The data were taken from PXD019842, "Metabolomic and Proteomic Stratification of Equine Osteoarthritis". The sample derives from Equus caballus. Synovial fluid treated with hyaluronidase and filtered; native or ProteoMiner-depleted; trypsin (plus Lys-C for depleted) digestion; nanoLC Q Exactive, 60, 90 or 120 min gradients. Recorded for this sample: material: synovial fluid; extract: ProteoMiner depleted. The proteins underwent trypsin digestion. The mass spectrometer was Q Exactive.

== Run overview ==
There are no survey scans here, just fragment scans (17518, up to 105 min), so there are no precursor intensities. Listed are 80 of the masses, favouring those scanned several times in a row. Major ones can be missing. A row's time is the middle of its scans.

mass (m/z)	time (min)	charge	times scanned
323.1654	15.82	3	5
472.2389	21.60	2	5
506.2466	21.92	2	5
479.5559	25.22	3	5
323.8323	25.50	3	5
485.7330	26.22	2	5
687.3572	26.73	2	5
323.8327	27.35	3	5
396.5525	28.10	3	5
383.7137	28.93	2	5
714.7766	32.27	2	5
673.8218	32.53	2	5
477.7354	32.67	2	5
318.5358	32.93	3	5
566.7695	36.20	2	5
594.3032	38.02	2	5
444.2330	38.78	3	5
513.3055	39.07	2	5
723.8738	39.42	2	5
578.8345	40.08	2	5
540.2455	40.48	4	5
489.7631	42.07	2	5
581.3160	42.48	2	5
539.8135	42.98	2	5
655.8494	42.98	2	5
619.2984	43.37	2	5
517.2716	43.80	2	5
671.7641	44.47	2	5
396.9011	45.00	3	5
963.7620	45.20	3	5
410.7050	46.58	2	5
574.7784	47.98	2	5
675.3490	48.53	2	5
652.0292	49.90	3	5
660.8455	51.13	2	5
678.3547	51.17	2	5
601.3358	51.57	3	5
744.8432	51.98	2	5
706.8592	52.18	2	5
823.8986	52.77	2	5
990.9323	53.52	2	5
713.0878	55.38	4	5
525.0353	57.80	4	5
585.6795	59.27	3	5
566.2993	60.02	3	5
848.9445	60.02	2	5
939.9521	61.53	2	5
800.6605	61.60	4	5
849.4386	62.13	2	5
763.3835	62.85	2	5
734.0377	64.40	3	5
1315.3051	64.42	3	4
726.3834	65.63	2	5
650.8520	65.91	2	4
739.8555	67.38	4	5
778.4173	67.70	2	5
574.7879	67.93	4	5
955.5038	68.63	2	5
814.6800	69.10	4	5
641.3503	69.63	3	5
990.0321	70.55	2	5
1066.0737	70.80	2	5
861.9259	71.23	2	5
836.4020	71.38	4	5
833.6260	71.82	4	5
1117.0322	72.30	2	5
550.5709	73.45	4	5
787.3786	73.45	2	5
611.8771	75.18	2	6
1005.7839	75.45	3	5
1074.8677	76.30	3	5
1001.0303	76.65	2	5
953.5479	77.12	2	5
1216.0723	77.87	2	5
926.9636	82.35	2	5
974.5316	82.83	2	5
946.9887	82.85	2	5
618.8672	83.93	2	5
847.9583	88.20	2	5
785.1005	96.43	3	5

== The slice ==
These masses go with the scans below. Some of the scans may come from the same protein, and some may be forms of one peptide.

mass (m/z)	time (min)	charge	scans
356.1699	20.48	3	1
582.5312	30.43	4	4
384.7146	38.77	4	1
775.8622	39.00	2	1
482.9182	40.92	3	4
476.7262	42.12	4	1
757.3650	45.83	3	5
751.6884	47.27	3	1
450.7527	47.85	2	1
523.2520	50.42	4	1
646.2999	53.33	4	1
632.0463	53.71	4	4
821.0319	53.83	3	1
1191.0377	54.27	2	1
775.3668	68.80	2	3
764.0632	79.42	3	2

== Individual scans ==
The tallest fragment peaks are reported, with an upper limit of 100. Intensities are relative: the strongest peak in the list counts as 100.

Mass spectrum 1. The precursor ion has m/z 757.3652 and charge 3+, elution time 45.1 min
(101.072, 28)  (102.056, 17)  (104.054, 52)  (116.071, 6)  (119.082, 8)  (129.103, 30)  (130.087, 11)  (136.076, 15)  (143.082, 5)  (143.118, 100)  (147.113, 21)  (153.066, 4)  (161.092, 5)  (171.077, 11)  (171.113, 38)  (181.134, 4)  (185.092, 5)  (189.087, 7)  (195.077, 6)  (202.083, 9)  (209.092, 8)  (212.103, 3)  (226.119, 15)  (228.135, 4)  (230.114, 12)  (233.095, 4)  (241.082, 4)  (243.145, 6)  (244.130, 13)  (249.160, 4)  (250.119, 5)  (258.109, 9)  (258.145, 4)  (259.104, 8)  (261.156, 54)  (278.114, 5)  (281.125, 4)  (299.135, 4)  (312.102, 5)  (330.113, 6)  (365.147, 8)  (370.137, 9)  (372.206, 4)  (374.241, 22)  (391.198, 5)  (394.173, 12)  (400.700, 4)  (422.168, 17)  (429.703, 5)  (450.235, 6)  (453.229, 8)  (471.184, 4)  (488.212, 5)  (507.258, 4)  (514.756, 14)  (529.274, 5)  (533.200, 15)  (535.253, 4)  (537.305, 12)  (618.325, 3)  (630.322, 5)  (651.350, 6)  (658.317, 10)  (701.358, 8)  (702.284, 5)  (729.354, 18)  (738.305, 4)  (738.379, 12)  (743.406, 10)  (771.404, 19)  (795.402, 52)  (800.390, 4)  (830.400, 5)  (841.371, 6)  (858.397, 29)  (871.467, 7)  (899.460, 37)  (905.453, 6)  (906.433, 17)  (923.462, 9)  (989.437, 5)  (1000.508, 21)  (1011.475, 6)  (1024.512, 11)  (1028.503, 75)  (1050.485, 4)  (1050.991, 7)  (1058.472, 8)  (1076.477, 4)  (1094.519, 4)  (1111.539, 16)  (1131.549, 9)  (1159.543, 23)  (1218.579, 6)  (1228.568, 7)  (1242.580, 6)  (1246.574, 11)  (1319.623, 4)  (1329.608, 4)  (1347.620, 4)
Annotation:
- 143.12: a2
- 1028.50: b9
- 261.16: y2
- 104.05: M immonium
- 795.40: y7
- 171.11: b2
- 899.46: b8
- 129.10: y1-H2O
- 101.07: Q immonium
- 1159.54: b10
- 374.24: y3
- 1000.51: a9
- 147.11: y1
- 771.40: b7
- 422.17: internal GSNY
- 102.06: E immonium
- 906.43: y8-NH3
- 1111.54: y10
- 136.08: Y immonium
- 514.76: b9(2+)
- 244.13: y2-NH3
- 230.11: internal TQ
- 537.31: y4
- 738.38: y6
- 171.08: internal ST-H2O
- 1024.51: y9
- 1246.57: b11
- 130.09: y1-NH3
- 658.32: b6
- 743.41: a7
- 1131.55: a10
- 258.11: internal QE
- 923.46: y8
- 202.08: internal SN
- 453.23: y8-H2O(2+)
- 259.10: internal GSN
- 365.15: internal SNY
- 1228.57: b11-H2O
- 871.47: a8
- 1050.99: y18(2+)+i
- 189.09: internal ST
- 1242.58: y11
- 243.15: y2-H2O
- 1218.58: a11
- 450.24: b8(2+)
- 651.35: y5
- 1011.48: b9-NH3
- 905.45: y8-H2O
- 278.11: internal NY
- 391.20: internal NYI
- 630.32: a6
- 161.09: internal ST-CO
- 529.27: b5
- 250.12: internal NY-CO
- 488.21: internal SDRE
- 1329.61: b12-H2O
- 1347.62: b12
- 1094.52: y10-NH3
- 1319.62: a12
- 1050.49: y18(2+)
- 228.14: internal IN
- 258.15: b3
- 212.10: internal TQ-H2O
Leading candidate: AVSDRELQEMSTQGSNYINK
Estimated confidence: almost certain
Could also be: none
From: Clusterin (CLU, Q29482)

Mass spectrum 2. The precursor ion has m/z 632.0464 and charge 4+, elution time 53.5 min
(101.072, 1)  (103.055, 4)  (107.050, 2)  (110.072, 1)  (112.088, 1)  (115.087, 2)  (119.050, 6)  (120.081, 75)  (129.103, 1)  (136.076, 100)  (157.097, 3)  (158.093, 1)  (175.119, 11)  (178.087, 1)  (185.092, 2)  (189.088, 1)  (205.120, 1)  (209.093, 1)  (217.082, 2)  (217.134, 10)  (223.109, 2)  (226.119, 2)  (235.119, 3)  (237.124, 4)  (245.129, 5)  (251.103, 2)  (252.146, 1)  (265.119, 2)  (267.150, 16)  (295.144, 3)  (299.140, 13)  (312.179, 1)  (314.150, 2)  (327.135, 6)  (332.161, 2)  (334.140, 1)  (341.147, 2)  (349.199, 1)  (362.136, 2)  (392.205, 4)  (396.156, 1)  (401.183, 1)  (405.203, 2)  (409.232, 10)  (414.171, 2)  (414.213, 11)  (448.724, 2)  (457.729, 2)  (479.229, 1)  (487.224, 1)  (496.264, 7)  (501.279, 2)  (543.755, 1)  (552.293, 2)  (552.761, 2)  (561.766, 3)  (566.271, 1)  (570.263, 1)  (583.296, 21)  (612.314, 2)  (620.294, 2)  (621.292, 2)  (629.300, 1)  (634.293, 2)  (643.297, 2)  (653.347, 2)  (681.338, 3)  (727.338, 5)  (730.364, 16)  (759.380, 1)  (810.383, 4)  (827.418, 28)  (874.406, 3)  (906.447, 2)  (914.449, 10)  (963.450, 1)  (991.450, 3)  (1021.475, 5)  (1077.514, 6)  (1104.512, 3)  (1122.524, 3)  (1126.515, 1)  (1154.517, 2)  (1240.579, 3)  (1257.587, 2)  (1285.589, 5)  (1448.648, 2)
Annotation:
- 136.08: Y immonium
- 120.08: F immonium
- 827.42: y7
- 583.30: y5
- 267.15: a2
- 730.36: y6
- 299.14: internal YY-CO
- 175.12: y1
- 414.21: y7(2+)
- 914.45: y8
- 217.13: internal PF-CO
- 409.23: y3
- 496.26: y4
- 1077.51: y9
- 327.14: internal YY
- 1021.48: b8
- 1285.59: b10
- 245.13: internal PF
- 392.21: y3-NH3
- 237.12: internal TY-CO
- 1122.52: b9
- 295.14: b2
- 681.34: b5
- 561.77: b9(2+)
- 1104.51: b9-H2O
- 1240.58: y10
- 157.10: internal SP-CO
- 235.12: internal PH
- 906.45: b7
- 457.73: y8(2+)
- 552.76: b9-H2O(2+)
- 223.11: internal YS-CO
- 265.12: internal TY
- 653.35: a5
- 185.09: internal SP
- 341.15: internal PQD
- 314.15: internal SPF-H2O
- 332.16: internal SPF
- 552.29: b4
- 226.12: internal PQ
- 251.10: internal YS
- 1257.59: a10
- 217.08: internal DT
- 643.30: b10(2+)
- 1448.65: b11
- 634.29: b10-H2O(2+)
- 448.72: y8-H2O(2+)
- 405.20: y7-H2O(2+)
- 110.07: H immonium
- 312.18: y2
- 205.12: y3(2+)
- 158.09: y1-NH3
- 189.09: internal DT-CO
- 101.07: Q immonium
- 112.09: R-NH3 immonium
- 566.27: y5-NH3
Leading candidate: FFTREPQDTYYYSPFSSPHR
Estimated confidence: almost certain
Could also be: none
From: Clusterin (CLU, Q29482)

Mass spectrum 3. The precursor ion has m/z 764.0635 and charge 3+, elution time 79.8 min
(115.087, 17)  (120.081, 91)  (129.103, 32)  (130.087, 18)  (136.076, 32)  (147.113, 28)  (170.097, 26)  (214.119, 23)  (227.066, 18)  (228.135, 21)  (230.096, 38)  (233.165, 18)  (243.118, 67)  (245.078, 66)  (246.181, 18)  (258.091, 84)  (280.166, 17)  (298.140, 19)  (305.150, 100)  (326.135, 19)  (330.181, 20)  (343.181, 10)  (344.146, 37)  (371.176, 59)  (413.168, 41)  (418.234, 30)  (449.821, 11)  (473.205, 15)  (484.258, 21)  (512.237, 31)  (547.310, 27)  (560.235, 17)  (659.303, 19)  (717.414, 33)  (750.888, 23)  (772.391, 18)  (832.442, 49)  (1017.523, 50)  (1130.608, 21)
Annotation:
- 120.08: F immonium
- 258.09: internal PC(+57.02)
- 245.08: b2
- 371.18: internal PC(+57.02)I
- 1017.52: y10
- 832.44: y8
- 230.10: internal PC(+57.02)-CO
- 344.15: b3
- 717.41: y7
- 129.10: y1-H2O
- 147.11: y1
- 547.31: y5
- 750.89: y14(2+)
- 484.26: internal PC(+57.02)IL
- 1130.61: y11
- 326.14: b3-H2O
- 772.39: b7-H2O
- 130.09: y1-NH3
- 227.07: b2-H2O
- 246.18: y2
- 473.21: b4-H2O
Leading candidate: EDVFLSVPC(+57.02)ILGQN(+0.98)GISDVVK
Estimated confidence: almost certain
Could also be: none
From: L-lactate dehydrogenase (LDHA, A0A9L0S7B8)

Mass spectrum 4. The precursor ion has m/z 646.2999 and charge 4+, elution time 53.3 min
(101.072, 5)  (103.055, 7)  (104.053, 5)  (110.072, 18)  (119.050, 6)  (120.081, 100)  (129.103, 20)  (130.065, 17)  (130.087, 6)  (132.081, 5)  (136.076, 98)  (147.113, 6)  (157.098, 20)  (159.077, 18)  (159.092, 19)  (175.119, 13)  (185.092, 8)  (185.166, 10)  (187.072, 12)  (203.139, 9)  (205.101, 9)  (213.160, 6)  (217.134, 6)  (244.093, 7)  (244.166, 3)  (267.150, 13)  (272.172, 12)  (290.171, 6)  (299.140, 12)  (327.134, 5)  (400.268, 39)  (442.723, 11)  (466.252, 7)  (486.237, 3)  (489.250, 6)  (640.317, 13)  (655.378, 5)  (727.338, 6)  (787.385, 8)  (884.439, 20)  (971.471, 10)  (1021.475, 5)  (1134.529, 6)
Annotation:
- 120.08: F immonium
- 136.08: Y immonium
- 884.44: y7
- 157.10: internal SP-CO
- 110.07: H immonium
- 267.15: a2
- 640.32: y5
- 175.12: y1
- 299.14: internal YY-CO
- 442.72: y7(2+)
- 971.47: y8
- 185.09: internal SP
- 787.39: y6
- 244.09: internal QD
- 466.25: y3
- 1134.53: y9
- 101.07: Q immonium
- 327.13: internal YY
- 1021.48: b8
- 486.24: y8(2+)
Leading candidate: FFTREPQDTYYYSPFSSPH(+57.02)R
Estimated confidence: about even
Could also be: none
From: Clusterin (CLU, Q29482), if the peptide is right

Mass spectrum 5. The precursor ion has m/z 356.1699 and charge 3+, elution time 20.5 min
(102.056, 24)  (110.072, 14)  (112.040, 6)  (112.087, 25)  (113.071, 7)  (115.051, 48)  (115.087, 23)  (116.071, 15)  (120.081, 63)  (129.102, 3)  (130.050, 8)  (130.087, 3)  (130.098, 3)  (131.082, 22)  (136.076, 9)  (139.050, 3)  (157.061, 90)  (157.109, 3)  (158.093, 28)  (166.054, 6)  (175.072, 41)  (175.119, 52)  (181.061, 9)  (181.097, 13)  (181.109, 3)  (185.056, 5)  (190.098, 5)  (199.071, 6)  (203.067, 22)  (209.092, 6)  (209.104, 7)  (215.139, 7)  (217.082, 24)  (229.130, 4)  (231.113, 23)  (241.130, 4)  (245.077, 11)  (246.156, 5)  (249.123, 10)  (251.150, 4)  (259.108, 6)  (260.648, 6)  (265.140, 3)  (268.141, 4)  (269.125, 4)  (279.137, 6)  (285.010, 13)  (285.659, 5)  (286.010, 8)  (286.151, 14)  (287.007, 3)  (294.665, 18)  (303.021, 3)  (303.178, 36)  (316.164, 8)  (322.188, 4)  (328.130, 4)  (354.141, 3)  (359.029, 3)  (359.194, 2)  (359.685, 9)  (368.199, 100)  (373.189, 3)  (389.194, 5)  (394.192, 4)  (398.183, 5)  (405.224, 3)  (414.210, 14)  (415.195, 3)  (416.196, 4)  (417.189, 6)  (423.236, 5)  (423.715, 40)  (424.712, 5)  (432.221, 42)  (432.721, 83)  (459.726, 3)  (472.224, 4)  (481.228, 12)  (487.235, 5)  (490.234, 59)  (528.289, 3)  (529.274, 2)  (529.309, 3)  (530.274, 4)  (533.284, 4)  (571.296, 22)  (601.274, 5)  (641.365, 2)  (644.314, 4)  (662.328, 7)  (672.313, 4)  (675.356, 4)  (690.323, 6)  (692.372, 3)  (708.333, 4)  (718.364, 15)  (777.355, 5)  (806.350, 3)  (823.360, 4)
Annotation:
- 368.20: y6(2+)
- 432.72: y7(2+)
- 120.08: F immonium
- 490.23: y8(2+)
- 175.12: y1
- 432.22: y4
- 175.07: a2
- 423.72: y7-H2O(2+)
- 303.18: y3
- 158.09: y1-NH3
- 112.09: R-NH3 immonium
- 102.06: E immonium
- 217.08: internal DE-CO
- 571.30: y5-NH3
- 203.07: b2
- 294.67: y5(2+)
- 718.36: y6-NH3
- 286.15: y3-NH3
- 414.21: y4-H2O
- 481.23: y8-H2O(2+)
- 245.08: internal DE
- 359.69: y6-NH3(2+)
- 185.06: b2-H2O
- 285.66: y5-H2O(2+)
- 246.16: y2
- 229.13: y2-NH3
- 157.11: y1-H2O
- 415.20: y4-NH3
- 359.19: y6-H2O(2+)
Leading candidate: SDEFREGAR
Estimated confidence: almost certain
Could also be: none
From: Apolipoprotein A-I (APOA1, A0A3Q2KK07)

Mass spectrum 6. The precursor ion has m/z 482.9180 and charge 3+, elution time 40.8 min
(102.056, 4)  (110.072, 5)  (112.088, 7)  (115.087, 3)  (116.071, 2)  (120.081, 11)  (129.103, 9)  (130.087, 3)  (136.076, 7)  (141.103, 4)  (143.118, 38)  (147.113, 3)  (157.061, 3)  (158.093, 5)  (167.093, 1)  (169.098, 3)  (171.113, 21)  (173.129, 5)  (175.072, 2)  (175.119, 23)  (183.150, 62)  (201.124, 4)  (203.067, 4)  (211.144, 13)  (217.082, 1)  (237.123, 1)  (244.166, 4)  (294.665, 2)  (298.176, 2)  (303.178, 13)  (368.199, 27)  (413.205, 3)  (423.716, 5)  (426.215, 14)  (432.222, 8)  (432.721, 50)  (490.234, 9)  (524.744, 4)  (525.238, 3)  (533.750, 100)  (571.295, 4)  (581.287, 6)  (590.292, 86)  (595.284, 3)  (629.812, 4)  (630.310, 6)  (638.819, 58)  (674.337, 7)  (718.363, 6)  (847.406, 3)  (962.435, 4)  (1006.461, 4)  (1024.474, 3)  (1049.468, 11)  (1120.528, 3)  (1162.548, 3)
Relative to scan 5, the neutral mass is about 380.24 Da heavier. Recurring here: that scan's y1, y3, y4, y5(2+), y6(2+), y7(2+) and y8(2+).
Annotation:
- 533.75: y9(2+)
- 590.29: y10(2+)
- 183.15: internal PL-CO
- 638.82: y11(2+)
- 432.72: y7(2+)
- 143.12: a2
- 368.20: y6(2+)
- 175.12: y1
- 171.11: b2
- 426.22: y11(3+)
- 211.14: internal PL
- 303.18: y3
- 1049.47: y9-NH3
- 120.08: F immonium
- 490.23: y8(2+)
- 432.22: y4
- 112.09: R-NH3 immonium
- 674.34: y12(2+)
- 718.36: y6-NH3
- 581.29: y10-H2O(2+)
- 630.31: y11-NH3(2+)
- 423.72: y7-H2O(2+)
- 173.13: internal LS-CO
- 158.09: y1-NH3
- 571.30: y5-NH3
- 962.44: y8-NH3
- 201.12: internal LS
- 524.74: y9-H2O(2+)
- 102.06: E immonium
- 141.10: internal AP-CO
- 629.81: y11-H2O(2+)
- 203.07: internal SD
- 525.24: y9-NH3(2+)
- 413.21: internal PLSD
- 169.10: internal AP
- 847.41: y7-NH3
- 1162.55: y10-NH3
- 175.07: internal SD-CO
- 294.67: y5(2+)
- 298.18: internal PLS
Leading candidate: VAPLSDEFREGAR
Estimated confidence: almost certain
Could also be: none
From: Apolipoprotein A-I (APOA1, A0A3Q2KK07)

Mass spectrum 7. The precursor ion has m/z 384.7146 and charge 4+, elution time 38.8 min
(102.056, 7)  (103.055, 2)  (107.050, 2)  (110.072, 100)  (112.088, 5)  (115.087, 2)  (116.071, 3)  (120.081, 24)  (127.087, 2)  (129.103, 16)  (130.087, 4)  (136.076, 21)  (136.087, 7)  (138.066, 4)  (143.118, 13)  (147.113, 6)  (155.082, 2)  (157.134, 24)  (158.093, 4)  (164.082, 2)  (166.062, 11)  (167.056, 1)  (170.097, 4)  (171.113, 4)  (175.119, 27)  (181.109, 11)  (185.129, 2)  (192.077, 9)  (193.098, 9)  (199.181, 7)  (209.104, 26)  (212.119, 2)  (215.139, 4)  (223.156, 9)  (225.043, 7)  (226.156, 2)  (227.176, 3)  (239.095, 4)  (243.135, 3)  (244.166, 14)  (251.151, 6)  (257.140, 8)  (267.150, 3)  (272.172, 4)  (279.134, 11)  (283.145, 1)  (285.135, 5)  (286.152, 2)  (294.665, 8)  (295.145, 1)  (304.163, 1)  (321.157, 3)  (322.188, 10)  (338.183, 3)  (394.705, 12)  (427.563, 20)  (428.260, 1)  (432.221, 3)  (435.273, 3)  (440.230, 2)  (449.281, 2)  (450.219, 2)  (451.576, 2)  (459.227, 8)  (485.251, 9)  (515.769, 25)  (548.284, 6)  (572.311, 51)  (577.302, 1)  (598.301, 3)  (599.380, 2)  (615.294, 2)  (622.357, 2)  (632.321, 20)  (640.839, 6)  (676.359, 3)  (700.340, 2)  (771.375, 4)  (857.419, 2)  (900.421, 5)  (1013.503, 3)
Annotation:
- 110.07: H immonium
- 572.31: y9(2+)
- 175.12: y1
- 209.10: internal AH
- 515.77: y8(2+)
- 157.13: a2
- 427.56: y10(3+)
- 394.71: y6(2+)
- 181.11: internal AH-CO
- 322.19: internal LAH
- 223.16: internal HL-CO
- 485.25: internal AERQ
- 294.67: y4(2+)
- 459.23: y7(2+)
- 199.18: internal LL-CO
- 102.06: E immonium
- 251.15: internal HL
- 640.84: y10(2+)
- 112.09: R-NH3 immonium
- 900.42: y7-NH3
- 771.38: y6-NH3
- 158.09: y1-NH3
- 215.14: internal LE-CO
- 227.18: internal LL
- 243.14: internal LE
- 1013.50: y8-NH3
- 676.36: y11(2+)
- 435.27: internal LAHL
- 432.22: y3
- 700.34: y5-NH3
- 450.22: y7-H2O(2+)
- 185.13: b2
- 286.15: y2-H2O
- 304.16: y2
Leading candidate: ALAHLLEAERQER
Estimated confidence: almost certain
Could also be: none
From: Proprotein convertase subtilisin/kexin type 1 inhibitor (PCSK1N, A0A3Q2HJY4)

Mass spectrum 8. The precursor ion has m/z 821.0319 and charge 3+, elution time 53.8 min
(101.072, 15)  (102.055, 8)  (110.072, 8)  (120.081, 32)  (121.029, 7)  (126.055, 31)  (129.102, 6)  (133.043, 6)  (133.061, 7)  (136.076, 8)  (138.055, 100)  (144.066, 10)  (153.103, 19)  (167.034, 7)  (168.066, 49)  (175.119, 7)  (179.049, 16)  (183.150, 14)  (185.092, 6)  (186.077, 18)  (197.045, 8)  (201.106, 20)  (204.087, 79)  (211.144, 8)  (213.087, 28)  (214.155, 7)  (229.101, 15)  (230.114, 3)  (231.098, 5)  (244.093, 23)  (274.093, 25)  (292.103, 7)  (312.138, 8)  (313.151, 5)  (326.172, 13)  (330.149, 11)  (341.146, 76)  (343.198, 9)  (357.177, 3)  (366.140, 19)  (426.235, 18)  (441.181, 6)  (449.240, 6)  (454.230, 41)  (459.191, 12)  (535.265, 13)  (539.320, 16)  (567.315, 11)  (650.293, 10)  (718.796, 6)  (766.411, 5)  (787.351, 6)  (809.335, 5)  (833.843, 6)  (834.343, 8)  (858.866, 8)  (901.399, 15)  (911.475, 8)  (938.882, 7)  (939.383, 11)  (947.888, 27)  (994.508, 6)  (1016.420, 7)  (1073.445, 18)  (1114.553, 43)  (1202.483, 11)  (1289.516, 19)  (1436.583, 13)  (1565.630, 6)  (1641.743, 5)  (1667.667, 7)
Annotation:
- 341.15: internal PDQ
- 454.23: b4
- 120.08: F immonium
- 947.89: y16(2+)
- 1289.52: y11
- 1073.45: y9
- 426.24: a4
- 539.32: a5
- 179.05: y1
- 101.07: Q immonium
- 901.40: y7
- 183.15: a2
- 535.27: y4
- 1436.58: y12
- 326.17: b3
- 459.19: internal PMTE
- 330.15: internal PMT
- 1202.48: y10
- 939.38: y16-NH3(2+)
- 567.32: b5
- 650.29: y5
- 102.06: E immonium
- 110.07: H immonium
- 211.14: b2
- 834.34: y14(2+)+i
- 312.14: internal PMT-H2O
- 938.88: y16-H2O(2+)
- 1016.42: y8
- 133.04: C(cam) immonium
- 833.84: y14(2+)
- 787.35: y6
- 718.80: y12(2+)
- 1565.63: y13
- 357.18: internal DQL
Leading candidate: LPDQLPMTEFSEGDNHDRTVC(+57.02)
Estimated confidence: almost certain
Could also be: none
From: Clusterin (CLU, Q29482)

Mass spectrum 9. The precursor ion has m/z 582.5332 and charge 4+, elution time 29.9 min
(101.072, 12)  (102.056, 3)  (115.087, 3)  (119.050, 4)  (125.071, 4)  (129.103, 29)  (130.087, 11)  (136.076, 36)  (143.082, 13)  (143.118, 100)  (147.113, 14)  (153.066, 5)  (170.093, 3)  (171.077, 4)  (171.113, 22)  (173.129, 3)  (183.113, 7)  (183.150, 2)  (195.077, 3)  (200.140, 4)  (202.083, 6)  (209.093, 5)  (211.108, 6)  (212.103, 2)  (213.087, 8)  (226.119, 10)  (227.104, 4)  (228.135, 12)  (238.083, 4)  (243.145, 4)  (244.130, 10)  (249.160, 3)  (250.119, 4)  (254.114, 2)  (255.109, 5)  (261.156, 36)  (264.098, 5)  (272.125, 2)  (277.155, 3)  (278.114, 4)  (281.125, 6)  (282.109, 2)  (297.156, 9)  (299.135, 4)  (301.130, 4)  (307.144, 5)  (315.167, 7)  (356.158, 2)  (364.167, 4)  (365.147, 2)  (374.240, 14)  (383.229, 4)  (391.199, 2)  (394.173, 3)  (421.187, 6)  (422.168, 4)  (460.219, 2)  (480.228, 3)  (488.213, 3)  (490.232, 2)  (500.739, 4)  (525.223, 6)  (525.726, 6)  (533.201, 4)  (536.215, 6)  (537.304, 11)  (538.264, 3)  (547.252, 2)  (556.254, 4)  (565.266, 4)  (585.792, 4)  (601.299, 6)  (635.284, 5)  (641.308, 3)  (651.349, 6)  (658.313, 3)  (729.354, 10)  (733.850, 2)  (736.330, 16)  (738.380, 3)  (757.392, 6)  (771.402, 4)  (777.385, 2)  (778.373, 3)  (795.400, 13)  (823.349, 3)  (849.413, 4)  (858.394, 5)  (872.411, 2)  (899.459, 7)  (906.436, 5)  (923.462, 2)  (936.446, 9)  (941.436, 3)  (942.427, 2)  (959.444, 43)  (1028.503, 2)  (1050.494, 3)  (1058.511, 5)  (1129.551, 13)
Annotation: no ion series assigned
Leading candidate: unassigned

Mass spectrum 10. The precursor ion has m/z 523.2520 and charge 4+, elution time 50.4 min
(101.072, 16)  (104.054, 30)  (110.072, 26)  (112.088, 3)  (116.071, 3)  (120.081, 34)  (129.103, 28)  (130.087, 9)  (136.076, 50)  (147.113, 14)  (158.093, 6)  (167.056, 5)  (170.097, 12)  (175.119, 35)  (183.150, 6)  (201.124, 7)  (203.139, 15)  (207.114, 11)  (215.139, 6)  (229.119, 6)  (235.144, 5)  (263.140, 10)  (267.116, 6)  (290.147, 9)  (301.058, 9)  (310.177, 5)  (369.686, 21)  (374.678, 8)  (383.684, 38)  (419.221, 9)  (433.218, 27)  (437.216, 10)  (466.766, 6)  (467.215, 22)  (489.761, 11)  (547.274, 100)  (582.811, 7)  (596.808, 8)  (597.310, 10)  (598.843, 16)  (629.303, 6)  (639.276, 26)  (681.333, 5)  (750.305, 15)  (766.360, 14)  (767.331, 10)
Annotation:
- 547.27: b9(2+)
- 383.68: b6(2+)
- 175.12: y1
- 120.08: F immonium
- 104.05: M immonium
- 433.22: b7(2+)
- 110.07: H immonium
- 639.28: y5
- 101.07: Q immonium
- 750.31: y6-NH3
- 766.36: b6
- 489.76: b8(2+)
- 767.33: y6
- 437.22: y3
- 597.31: b10(2+)+i
- 290.15: y2
- 596.81: b10(2+)
- 374.68: b6-H2O(2+)
- 201.12: internal LD-CO
- 229.12: internal LD
- 629.30: b5
- 158.09: y1-NH3
- 112.09: R-NH3 immonium
Leading candidate: DRQQTHVLDVMQDSFDR
Estimated confidence: almost certain
Could also be: none
From: Clusterin (CLU, Q29482)

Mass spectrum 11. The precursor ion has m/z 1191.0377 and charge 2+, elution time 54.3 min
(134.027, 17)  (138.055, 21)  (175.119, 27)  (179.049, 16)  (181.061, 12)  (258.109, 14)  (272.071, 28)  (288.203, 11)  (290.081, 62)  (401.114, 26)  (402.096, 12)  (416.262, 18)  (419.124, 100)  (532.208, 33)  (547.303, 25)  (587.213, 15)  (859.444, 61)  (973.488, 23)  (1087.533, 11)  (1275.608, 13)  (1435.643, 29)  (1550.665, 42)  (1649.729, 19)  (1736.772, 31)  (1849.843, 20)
Annotation:
- 419.12: b3
- 290.08: b2
- 859.44: y7
- 1550.67: y13
- 532.21: b4
- 1736.77: y15
- 1435.64: y12
- 272.07: b2-H2O
- 175.12: y1
- 401.11: b3-H2O
- 547.30: y4
- 973.49: y8
- 1849.84: y16
- 1649.73: y14
- 416.26: y3
- 1275.61: y11
- 402.10: b3-NH3
- 288.20: y2
- 1087.53: y9
Leading candidate: C(+57.02)Q(+0.98)EILSVDC(+57.02)STNNPSQMQLR
Estimated confidence: almost certain
Could also be: none
From: Clusterin (CLU, Q29482)

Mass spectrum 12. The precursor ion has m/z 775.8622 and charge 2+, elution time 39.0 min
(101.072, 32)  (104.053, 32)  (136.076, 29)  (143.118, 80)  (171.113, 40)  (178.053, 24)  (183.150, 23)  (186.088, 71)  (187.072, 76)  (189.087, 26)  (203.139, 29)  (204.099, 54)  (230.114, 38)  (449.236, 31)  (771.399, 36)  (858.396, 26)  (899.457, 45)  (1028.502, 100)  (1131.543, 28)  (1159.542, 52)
Relative to scan 1, the neutral mass is about 719.36 Da lighter. Recurring here: scan 1's b2, b7, b8, b9 and b10. Moved by the same mass: scan 1's y8 to 204.10 (y2 here).
Annotation:
- 1028.50: b9
- 143.12: a2
- 187.07: y2-NH3
- 186.09: y2-H2O
- 204.10: y2
- 1159.54: b10
- 899.46: b8
- 171.11: b2
- 230.11: internal TQ
- 771.40: b7
- 101.07: Q immonium
- 104.05: M immonium
- 1131.54: a10
- 189.09: internal ST
Leading candidate: AVSDRELQEMSTQG
Estimated confidence: highly likely
Could also be: none
From: Clusterin (CLU, Q29482)

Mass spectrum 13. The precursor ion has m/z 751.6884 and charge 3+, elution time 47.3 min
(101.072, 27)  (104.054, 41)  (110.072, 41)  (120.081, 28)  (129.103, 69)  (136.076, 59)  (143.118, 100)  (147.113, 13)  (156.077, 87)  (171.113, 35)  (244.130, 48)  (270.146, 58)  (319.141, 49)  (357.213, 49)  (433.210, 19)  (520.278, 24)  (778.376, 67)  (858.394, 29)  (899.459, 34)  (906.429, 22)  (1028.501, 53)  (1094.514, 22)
Against scan 1, this peptide measures about 17.03 Da lighter. Shared peaks include that scan's b2, b8, b9 and y1. Moved by the same mass: that scan's y2 to 244.13, y3 to 357.21, y4 to 520.28, y7 to 778.38, y8 to 906.43.
Annotation:
- 143.12: a2
- 129.10: y1-H2O
- 778.38: y7
- 136.08: Y immonium
- 1028.50: b9
- 357.21: y3
- 244.13: y2
- 104.05: M immonium
- 171.11: b2
- 899.46: b8
- 858.39: b16-H2O(2+)
- 101.07: Q immonium
- 520.28: y4
- 906.43: y8
- 1094.51: y10
- 147.11: y1
Leading candidate: AVSDRELQEMSTQGSNYIN(-17.03)K
Estimated confidence: more likely than not
Could also be: none
From: Clusterin (CLU, Q29482), if the peptide is right

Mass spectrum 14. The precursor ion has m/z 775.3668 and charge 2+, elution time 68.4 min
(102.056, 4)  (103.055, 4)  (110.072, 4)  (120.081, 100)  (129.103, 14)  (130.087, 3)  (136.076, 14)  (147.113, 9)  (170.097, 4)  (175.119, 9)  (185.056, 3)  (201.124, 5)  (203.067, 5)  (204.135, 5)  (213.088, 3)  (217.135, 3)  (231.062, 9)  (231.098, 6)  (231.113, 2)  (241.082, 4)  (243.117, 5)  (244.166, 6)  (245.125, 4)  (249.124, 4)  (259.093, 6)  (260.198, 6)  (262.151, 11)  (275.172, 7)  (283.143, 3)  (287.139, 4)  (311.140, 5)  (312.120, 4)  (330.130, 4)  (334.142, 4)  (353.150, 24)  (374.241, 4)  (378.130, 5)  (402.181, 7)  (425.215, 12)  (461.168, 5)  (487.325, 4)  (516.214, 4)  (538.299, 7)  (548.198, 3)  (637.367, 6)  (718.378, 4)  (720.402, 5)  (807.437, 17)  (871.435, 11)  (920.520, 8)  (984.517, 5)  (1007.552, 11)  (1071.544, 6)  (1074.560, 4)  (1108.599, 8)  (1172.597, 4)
Annotation:
- 120.08: F immonium
- 807.44: y7-CH4SO
- 136.08: Y immonium
- 425.22: y3
- 262.15: y2
- 1007.55: y9-CH4SO
- 871.44: y7
- 175.12: y1
- 231.06: b2
- 920.52: y8-CH4SO
- 1108.60: y10-CH4SO
- 538.30: y4
- 637.37: y5
- 1071.54: y9
- 203.07: a2
- 984.52: y8
- 461.17: b4-H2O
- 201.12: internal SL
- 720.40: y6-CH4SO
- 378.13: b3
- 249.12: internal FT
- 1172.60: y10
- 334.14: internal SM(+15.99)V
- 245.13: y2-NH3
- 548.20: b5-H2O
- 231.11: internal FT-H2O
Leading candidate: DDFTSLSM(+15.99)VLYSR
Estimated confidence: almost certain
Could also be: none
From: Vitamin D-binding protein (GC, F6T0P6)

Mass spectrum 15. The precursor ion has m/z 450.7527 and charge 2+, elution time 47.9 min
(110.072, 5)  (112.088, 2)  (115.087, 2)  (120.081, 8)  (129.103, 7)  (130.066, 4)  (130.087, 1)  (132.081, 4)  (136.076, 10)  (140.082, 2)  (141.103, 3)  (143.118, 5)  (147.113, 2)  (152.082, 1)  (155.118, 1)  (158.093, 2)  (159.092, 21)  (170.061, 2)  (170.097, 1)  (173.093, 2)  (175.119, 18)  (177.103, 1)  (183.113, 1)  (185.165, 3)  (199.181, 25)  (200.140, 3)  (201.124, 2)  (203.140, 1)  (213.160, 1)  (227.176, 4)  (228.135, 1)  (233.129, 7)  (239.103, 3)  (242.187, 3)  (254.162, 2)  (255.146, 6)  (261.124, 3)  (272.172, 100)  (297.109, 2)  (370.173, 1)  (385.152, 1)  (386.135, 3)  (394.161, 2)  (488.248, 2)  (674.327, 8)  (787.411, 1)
Annotation:
- 272.17: y2
- 199.18: a2
- 159.09: W immonium
- 175.12: y1
- 674.33: y5
- 255.15: y2-NH3
- 227.18: b2
- 254.16: y2-H2O
- 158.09: y1-NH3
- 488.25: y4
- 112.09: R-NH3 immonium
- 787.41: y6
- 370.17: y3-NH3
Leading candidate: LLWTDPR
Estimated confidence: almost certain
Could also be: none
From: Thrombospondin-3 (THBS3, A0A5F5PWI9)

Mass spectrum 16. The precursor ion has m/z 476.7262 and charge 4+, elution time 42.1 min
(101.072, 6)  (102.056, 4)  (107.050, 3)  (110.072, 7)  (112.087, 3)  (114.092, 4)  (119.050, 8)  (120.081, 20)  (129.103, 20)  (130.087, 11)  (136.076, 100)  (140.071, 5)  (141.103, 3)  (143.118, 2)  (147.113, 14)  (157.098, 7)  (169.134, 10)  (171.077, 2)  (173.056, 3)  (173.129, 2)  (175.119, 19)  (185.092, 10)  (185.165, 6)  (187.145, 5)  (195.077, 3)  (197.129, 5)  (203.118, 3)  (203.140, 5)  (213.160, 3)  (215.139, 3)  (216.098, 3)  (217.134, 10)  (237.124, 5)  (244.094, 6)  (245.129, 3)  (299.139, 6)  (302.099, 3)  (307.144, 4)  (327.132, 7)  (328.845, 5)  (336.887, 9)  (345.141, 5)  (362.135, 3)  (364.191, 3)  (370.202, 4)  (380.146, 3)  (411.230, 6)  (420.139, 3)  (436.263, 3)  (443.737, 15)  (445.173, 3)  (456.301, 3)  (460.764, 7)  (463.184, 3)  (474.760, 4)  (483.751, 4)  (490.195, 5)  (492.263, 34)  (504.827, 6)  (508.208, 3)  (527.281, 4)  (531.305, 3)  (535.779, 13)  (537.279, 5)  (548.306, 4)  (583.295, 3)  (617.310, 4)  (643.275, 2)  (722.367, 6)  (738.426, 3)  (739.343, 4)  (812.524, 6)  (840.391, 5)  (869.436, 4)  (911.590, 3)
Annotation:
- 136.08: Y immonium
- 492.26: y8(2+)
- 120.08: F immonium
- 175.12: y1
- 443.74: y7(2+)
- 535.78: y9(2+)
- 217.13: internal PF-CO
- 185.09: internal SP
- 157.10: internal SP-CO
- 110.07: H immonium
- 327.13: b3-H2O
- 722.37: y6-NH3
- 244.09: b2
- 101.07: a1
- 490.20: b4-H2O
- 345.14: b3
- 869.44: y7-NH3
- 483.75: y8-NH3(2+)
- 370.20: y6(2+)
- 617.31: y10(2+)
- 548.31: y4-NH3
- 245.13: internal PF
- 112.09: R-NH3 immonium
- 362.14: internal DTY-H2O
- 216.10: a2
- 380.15: internal DTY
- 508.21: b4
Leading candidate: QDTYYYSPFSSPHRR
Estimated confidence: almost certain
Could also be: none
From: Clusterin (CLU, Q29482)

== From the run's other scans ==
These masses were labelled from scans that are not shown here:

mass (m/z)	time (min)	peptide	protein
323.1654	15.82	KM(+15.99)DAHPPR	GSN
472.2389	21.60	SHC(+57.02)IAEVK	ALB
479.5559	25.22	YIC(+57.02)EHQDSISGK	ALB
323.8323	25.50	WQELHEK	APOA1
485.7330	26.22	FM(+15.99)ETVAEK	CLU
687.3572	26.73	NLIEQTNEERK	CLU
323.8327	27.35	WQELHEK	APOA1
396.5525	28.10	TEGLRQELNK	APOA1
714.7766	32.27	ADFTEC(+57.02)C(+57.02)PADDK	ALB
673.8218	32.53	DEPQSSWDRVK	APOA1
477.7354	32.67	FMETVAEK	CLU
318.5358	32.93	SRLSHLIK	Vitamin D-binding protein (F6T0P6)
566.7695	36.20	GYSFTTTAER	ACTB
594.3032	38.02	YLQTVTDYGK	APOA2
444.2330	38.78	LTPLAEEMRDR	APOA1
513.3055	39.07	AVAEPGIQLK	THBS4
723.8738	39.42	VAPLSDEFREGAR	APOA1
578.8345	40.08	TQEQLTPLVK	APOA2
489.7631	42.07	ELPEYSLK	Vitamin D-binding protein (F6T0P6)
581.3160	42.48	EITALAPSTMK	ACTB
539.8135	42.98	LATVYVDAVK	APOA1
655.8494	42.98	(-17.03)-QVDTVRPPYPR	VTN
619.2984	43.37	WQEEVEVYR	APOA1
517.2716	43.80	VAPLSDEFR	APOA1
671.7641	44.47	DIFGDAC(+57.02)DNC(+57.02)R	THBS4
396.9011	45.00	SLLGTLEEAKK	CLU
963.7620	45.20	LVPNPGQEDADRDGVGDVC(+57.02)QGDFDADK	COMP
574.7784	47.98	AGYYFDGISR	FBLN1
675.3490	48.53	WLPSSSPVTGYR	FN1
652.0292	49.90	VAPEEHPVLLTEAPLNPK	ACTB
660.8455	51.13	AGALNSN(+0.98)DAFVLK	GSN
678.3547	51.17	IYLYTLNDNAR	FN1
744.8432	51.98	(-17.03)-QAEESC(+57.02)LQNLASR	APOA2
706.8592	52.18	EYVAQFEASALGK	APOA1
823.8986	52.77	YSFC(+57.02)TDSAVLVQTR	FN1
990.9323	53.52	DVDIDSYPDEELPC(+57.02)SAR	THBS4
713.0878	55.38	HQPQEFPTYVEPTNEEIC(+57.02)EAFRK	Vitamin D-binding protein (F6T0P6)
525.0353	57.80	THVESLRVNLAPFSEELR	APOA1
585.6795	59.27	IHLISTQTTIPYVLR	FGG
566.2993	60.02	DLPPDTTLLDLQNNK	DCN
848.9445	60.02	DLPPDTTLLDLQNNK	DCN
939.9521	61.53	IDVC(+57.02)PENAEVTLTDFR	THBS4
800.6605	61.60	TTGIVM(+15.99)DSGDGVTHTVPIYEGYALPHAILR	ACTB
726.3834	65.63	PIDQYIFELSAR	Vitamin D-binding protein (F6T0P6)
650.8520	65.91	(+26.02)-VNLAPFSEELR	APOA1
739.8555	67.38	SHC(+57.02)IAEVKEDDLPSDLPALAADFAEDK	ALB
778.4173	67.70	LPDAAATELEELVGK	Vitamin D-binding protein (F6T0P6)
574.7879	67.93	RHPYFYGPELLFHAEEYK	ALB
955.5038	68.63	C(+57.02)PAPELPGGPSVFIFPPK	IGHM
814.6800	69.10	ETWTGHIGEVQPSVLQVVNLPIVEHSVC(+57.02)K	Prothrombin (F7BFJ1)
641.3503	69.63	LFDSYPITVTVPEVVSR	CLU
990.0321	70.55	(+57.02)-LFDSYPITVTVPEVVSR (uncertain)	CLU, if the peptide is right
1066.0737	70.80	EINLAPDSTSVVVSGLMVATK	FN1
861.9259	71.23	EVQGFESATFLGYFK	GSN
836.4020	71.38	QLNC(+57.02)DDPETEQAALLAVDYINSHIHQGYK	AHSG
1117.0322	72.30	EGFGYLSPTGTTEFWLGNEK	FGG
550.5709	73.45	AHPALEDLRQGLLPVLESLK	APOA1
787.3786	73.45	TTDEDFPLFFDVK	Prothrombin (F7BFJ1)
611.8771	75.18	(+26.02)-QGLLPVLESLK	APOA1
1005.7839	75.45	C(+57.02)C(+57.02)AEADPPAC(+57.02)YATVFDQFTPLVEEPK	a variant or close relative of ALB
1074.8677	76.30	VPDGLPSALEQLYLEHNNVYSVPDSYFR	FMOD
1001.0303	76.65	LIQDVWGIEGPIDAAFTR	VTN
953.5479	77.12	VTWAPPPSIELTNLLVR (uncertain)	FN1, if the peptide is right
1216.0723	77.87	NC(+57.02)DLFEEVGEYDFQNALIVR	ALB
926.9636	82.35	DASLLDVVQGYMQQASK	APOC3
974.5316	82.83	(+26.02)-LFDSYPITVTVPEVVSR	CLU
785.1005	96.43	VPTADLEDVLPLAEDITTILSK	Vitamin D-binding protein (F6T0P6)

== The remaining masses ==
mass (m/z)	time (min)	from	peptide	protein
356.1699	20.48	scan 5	SDEFREGAR	APOA1
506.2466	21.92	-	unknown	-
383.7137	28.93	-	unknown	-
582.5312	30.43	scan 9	unknown	-
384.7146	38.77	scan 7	ALAHLLEAERQER	PCSK1N
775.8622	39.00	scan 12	AVSDRELQEMSTQG	CLU
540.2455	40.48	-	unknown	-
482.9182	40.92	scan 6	VAPLSDEFREGAR	APOA1
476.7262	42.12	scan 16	QDTYYYSPFSSPHRR	CLU
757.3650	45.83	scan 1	AVSDRELQEMSTQGSNYINK	CLU
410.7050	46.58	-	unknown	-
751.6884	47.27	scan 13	AVSDRELQEMSTQGSNYIN(-17.03)K (uncertain)	CLU, if the peptide is right
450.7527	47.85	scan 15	LLWTDPR	THBS3
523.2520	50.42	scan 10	DRQQTHVLDVMQDSFDR	CLU
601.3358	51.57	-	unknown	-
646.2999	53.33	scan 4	FFTREPQDTYYYSPFSSPH(+57.02)R (only a guess)	CLU, if the peptide is right
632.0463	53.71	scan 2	FFTREPQDTYYYSPFSSPHR	CLU
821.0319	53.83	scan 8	LPDQLPMTEFSEGDNHDRTVC(+57.02)	CLU
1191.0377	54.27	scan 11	C(+57.02)Q(+0.98)EILSVDC(+57.02)STNNPSQMQLR	CLU
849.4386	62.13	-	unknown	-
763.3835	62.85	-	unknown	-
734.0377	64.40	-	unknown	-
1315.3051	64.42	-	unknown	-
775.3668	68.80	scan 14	DDFTSLSM(+15.99)VLYSR	Vitamin D-binding protein (F6T0P6)
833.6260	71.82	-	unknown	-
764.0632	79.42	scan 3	EDVFLSVPC(+57.02)ILGQN(+0.98)GISDVVK	LDHA
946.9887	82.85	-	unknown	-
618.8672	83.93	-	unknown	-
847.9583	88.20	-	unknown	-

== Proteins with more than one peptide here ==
- Scans 1, 2, 8, 10, 11, 12 and 16: 7 peptides of Clusterin (CLU, Q29482). These scans cover residues 24-43, 165-181, 194-214, 265-285 and 305-324 of its 449 residues. Scans 4 and 13 may belong here too.
- Scans 5 and 6: 2 peptides of Apolipoprotein A-I (APOA1, A0A3Q2KK07). These scans cover residues 120-132 of its 244 residues.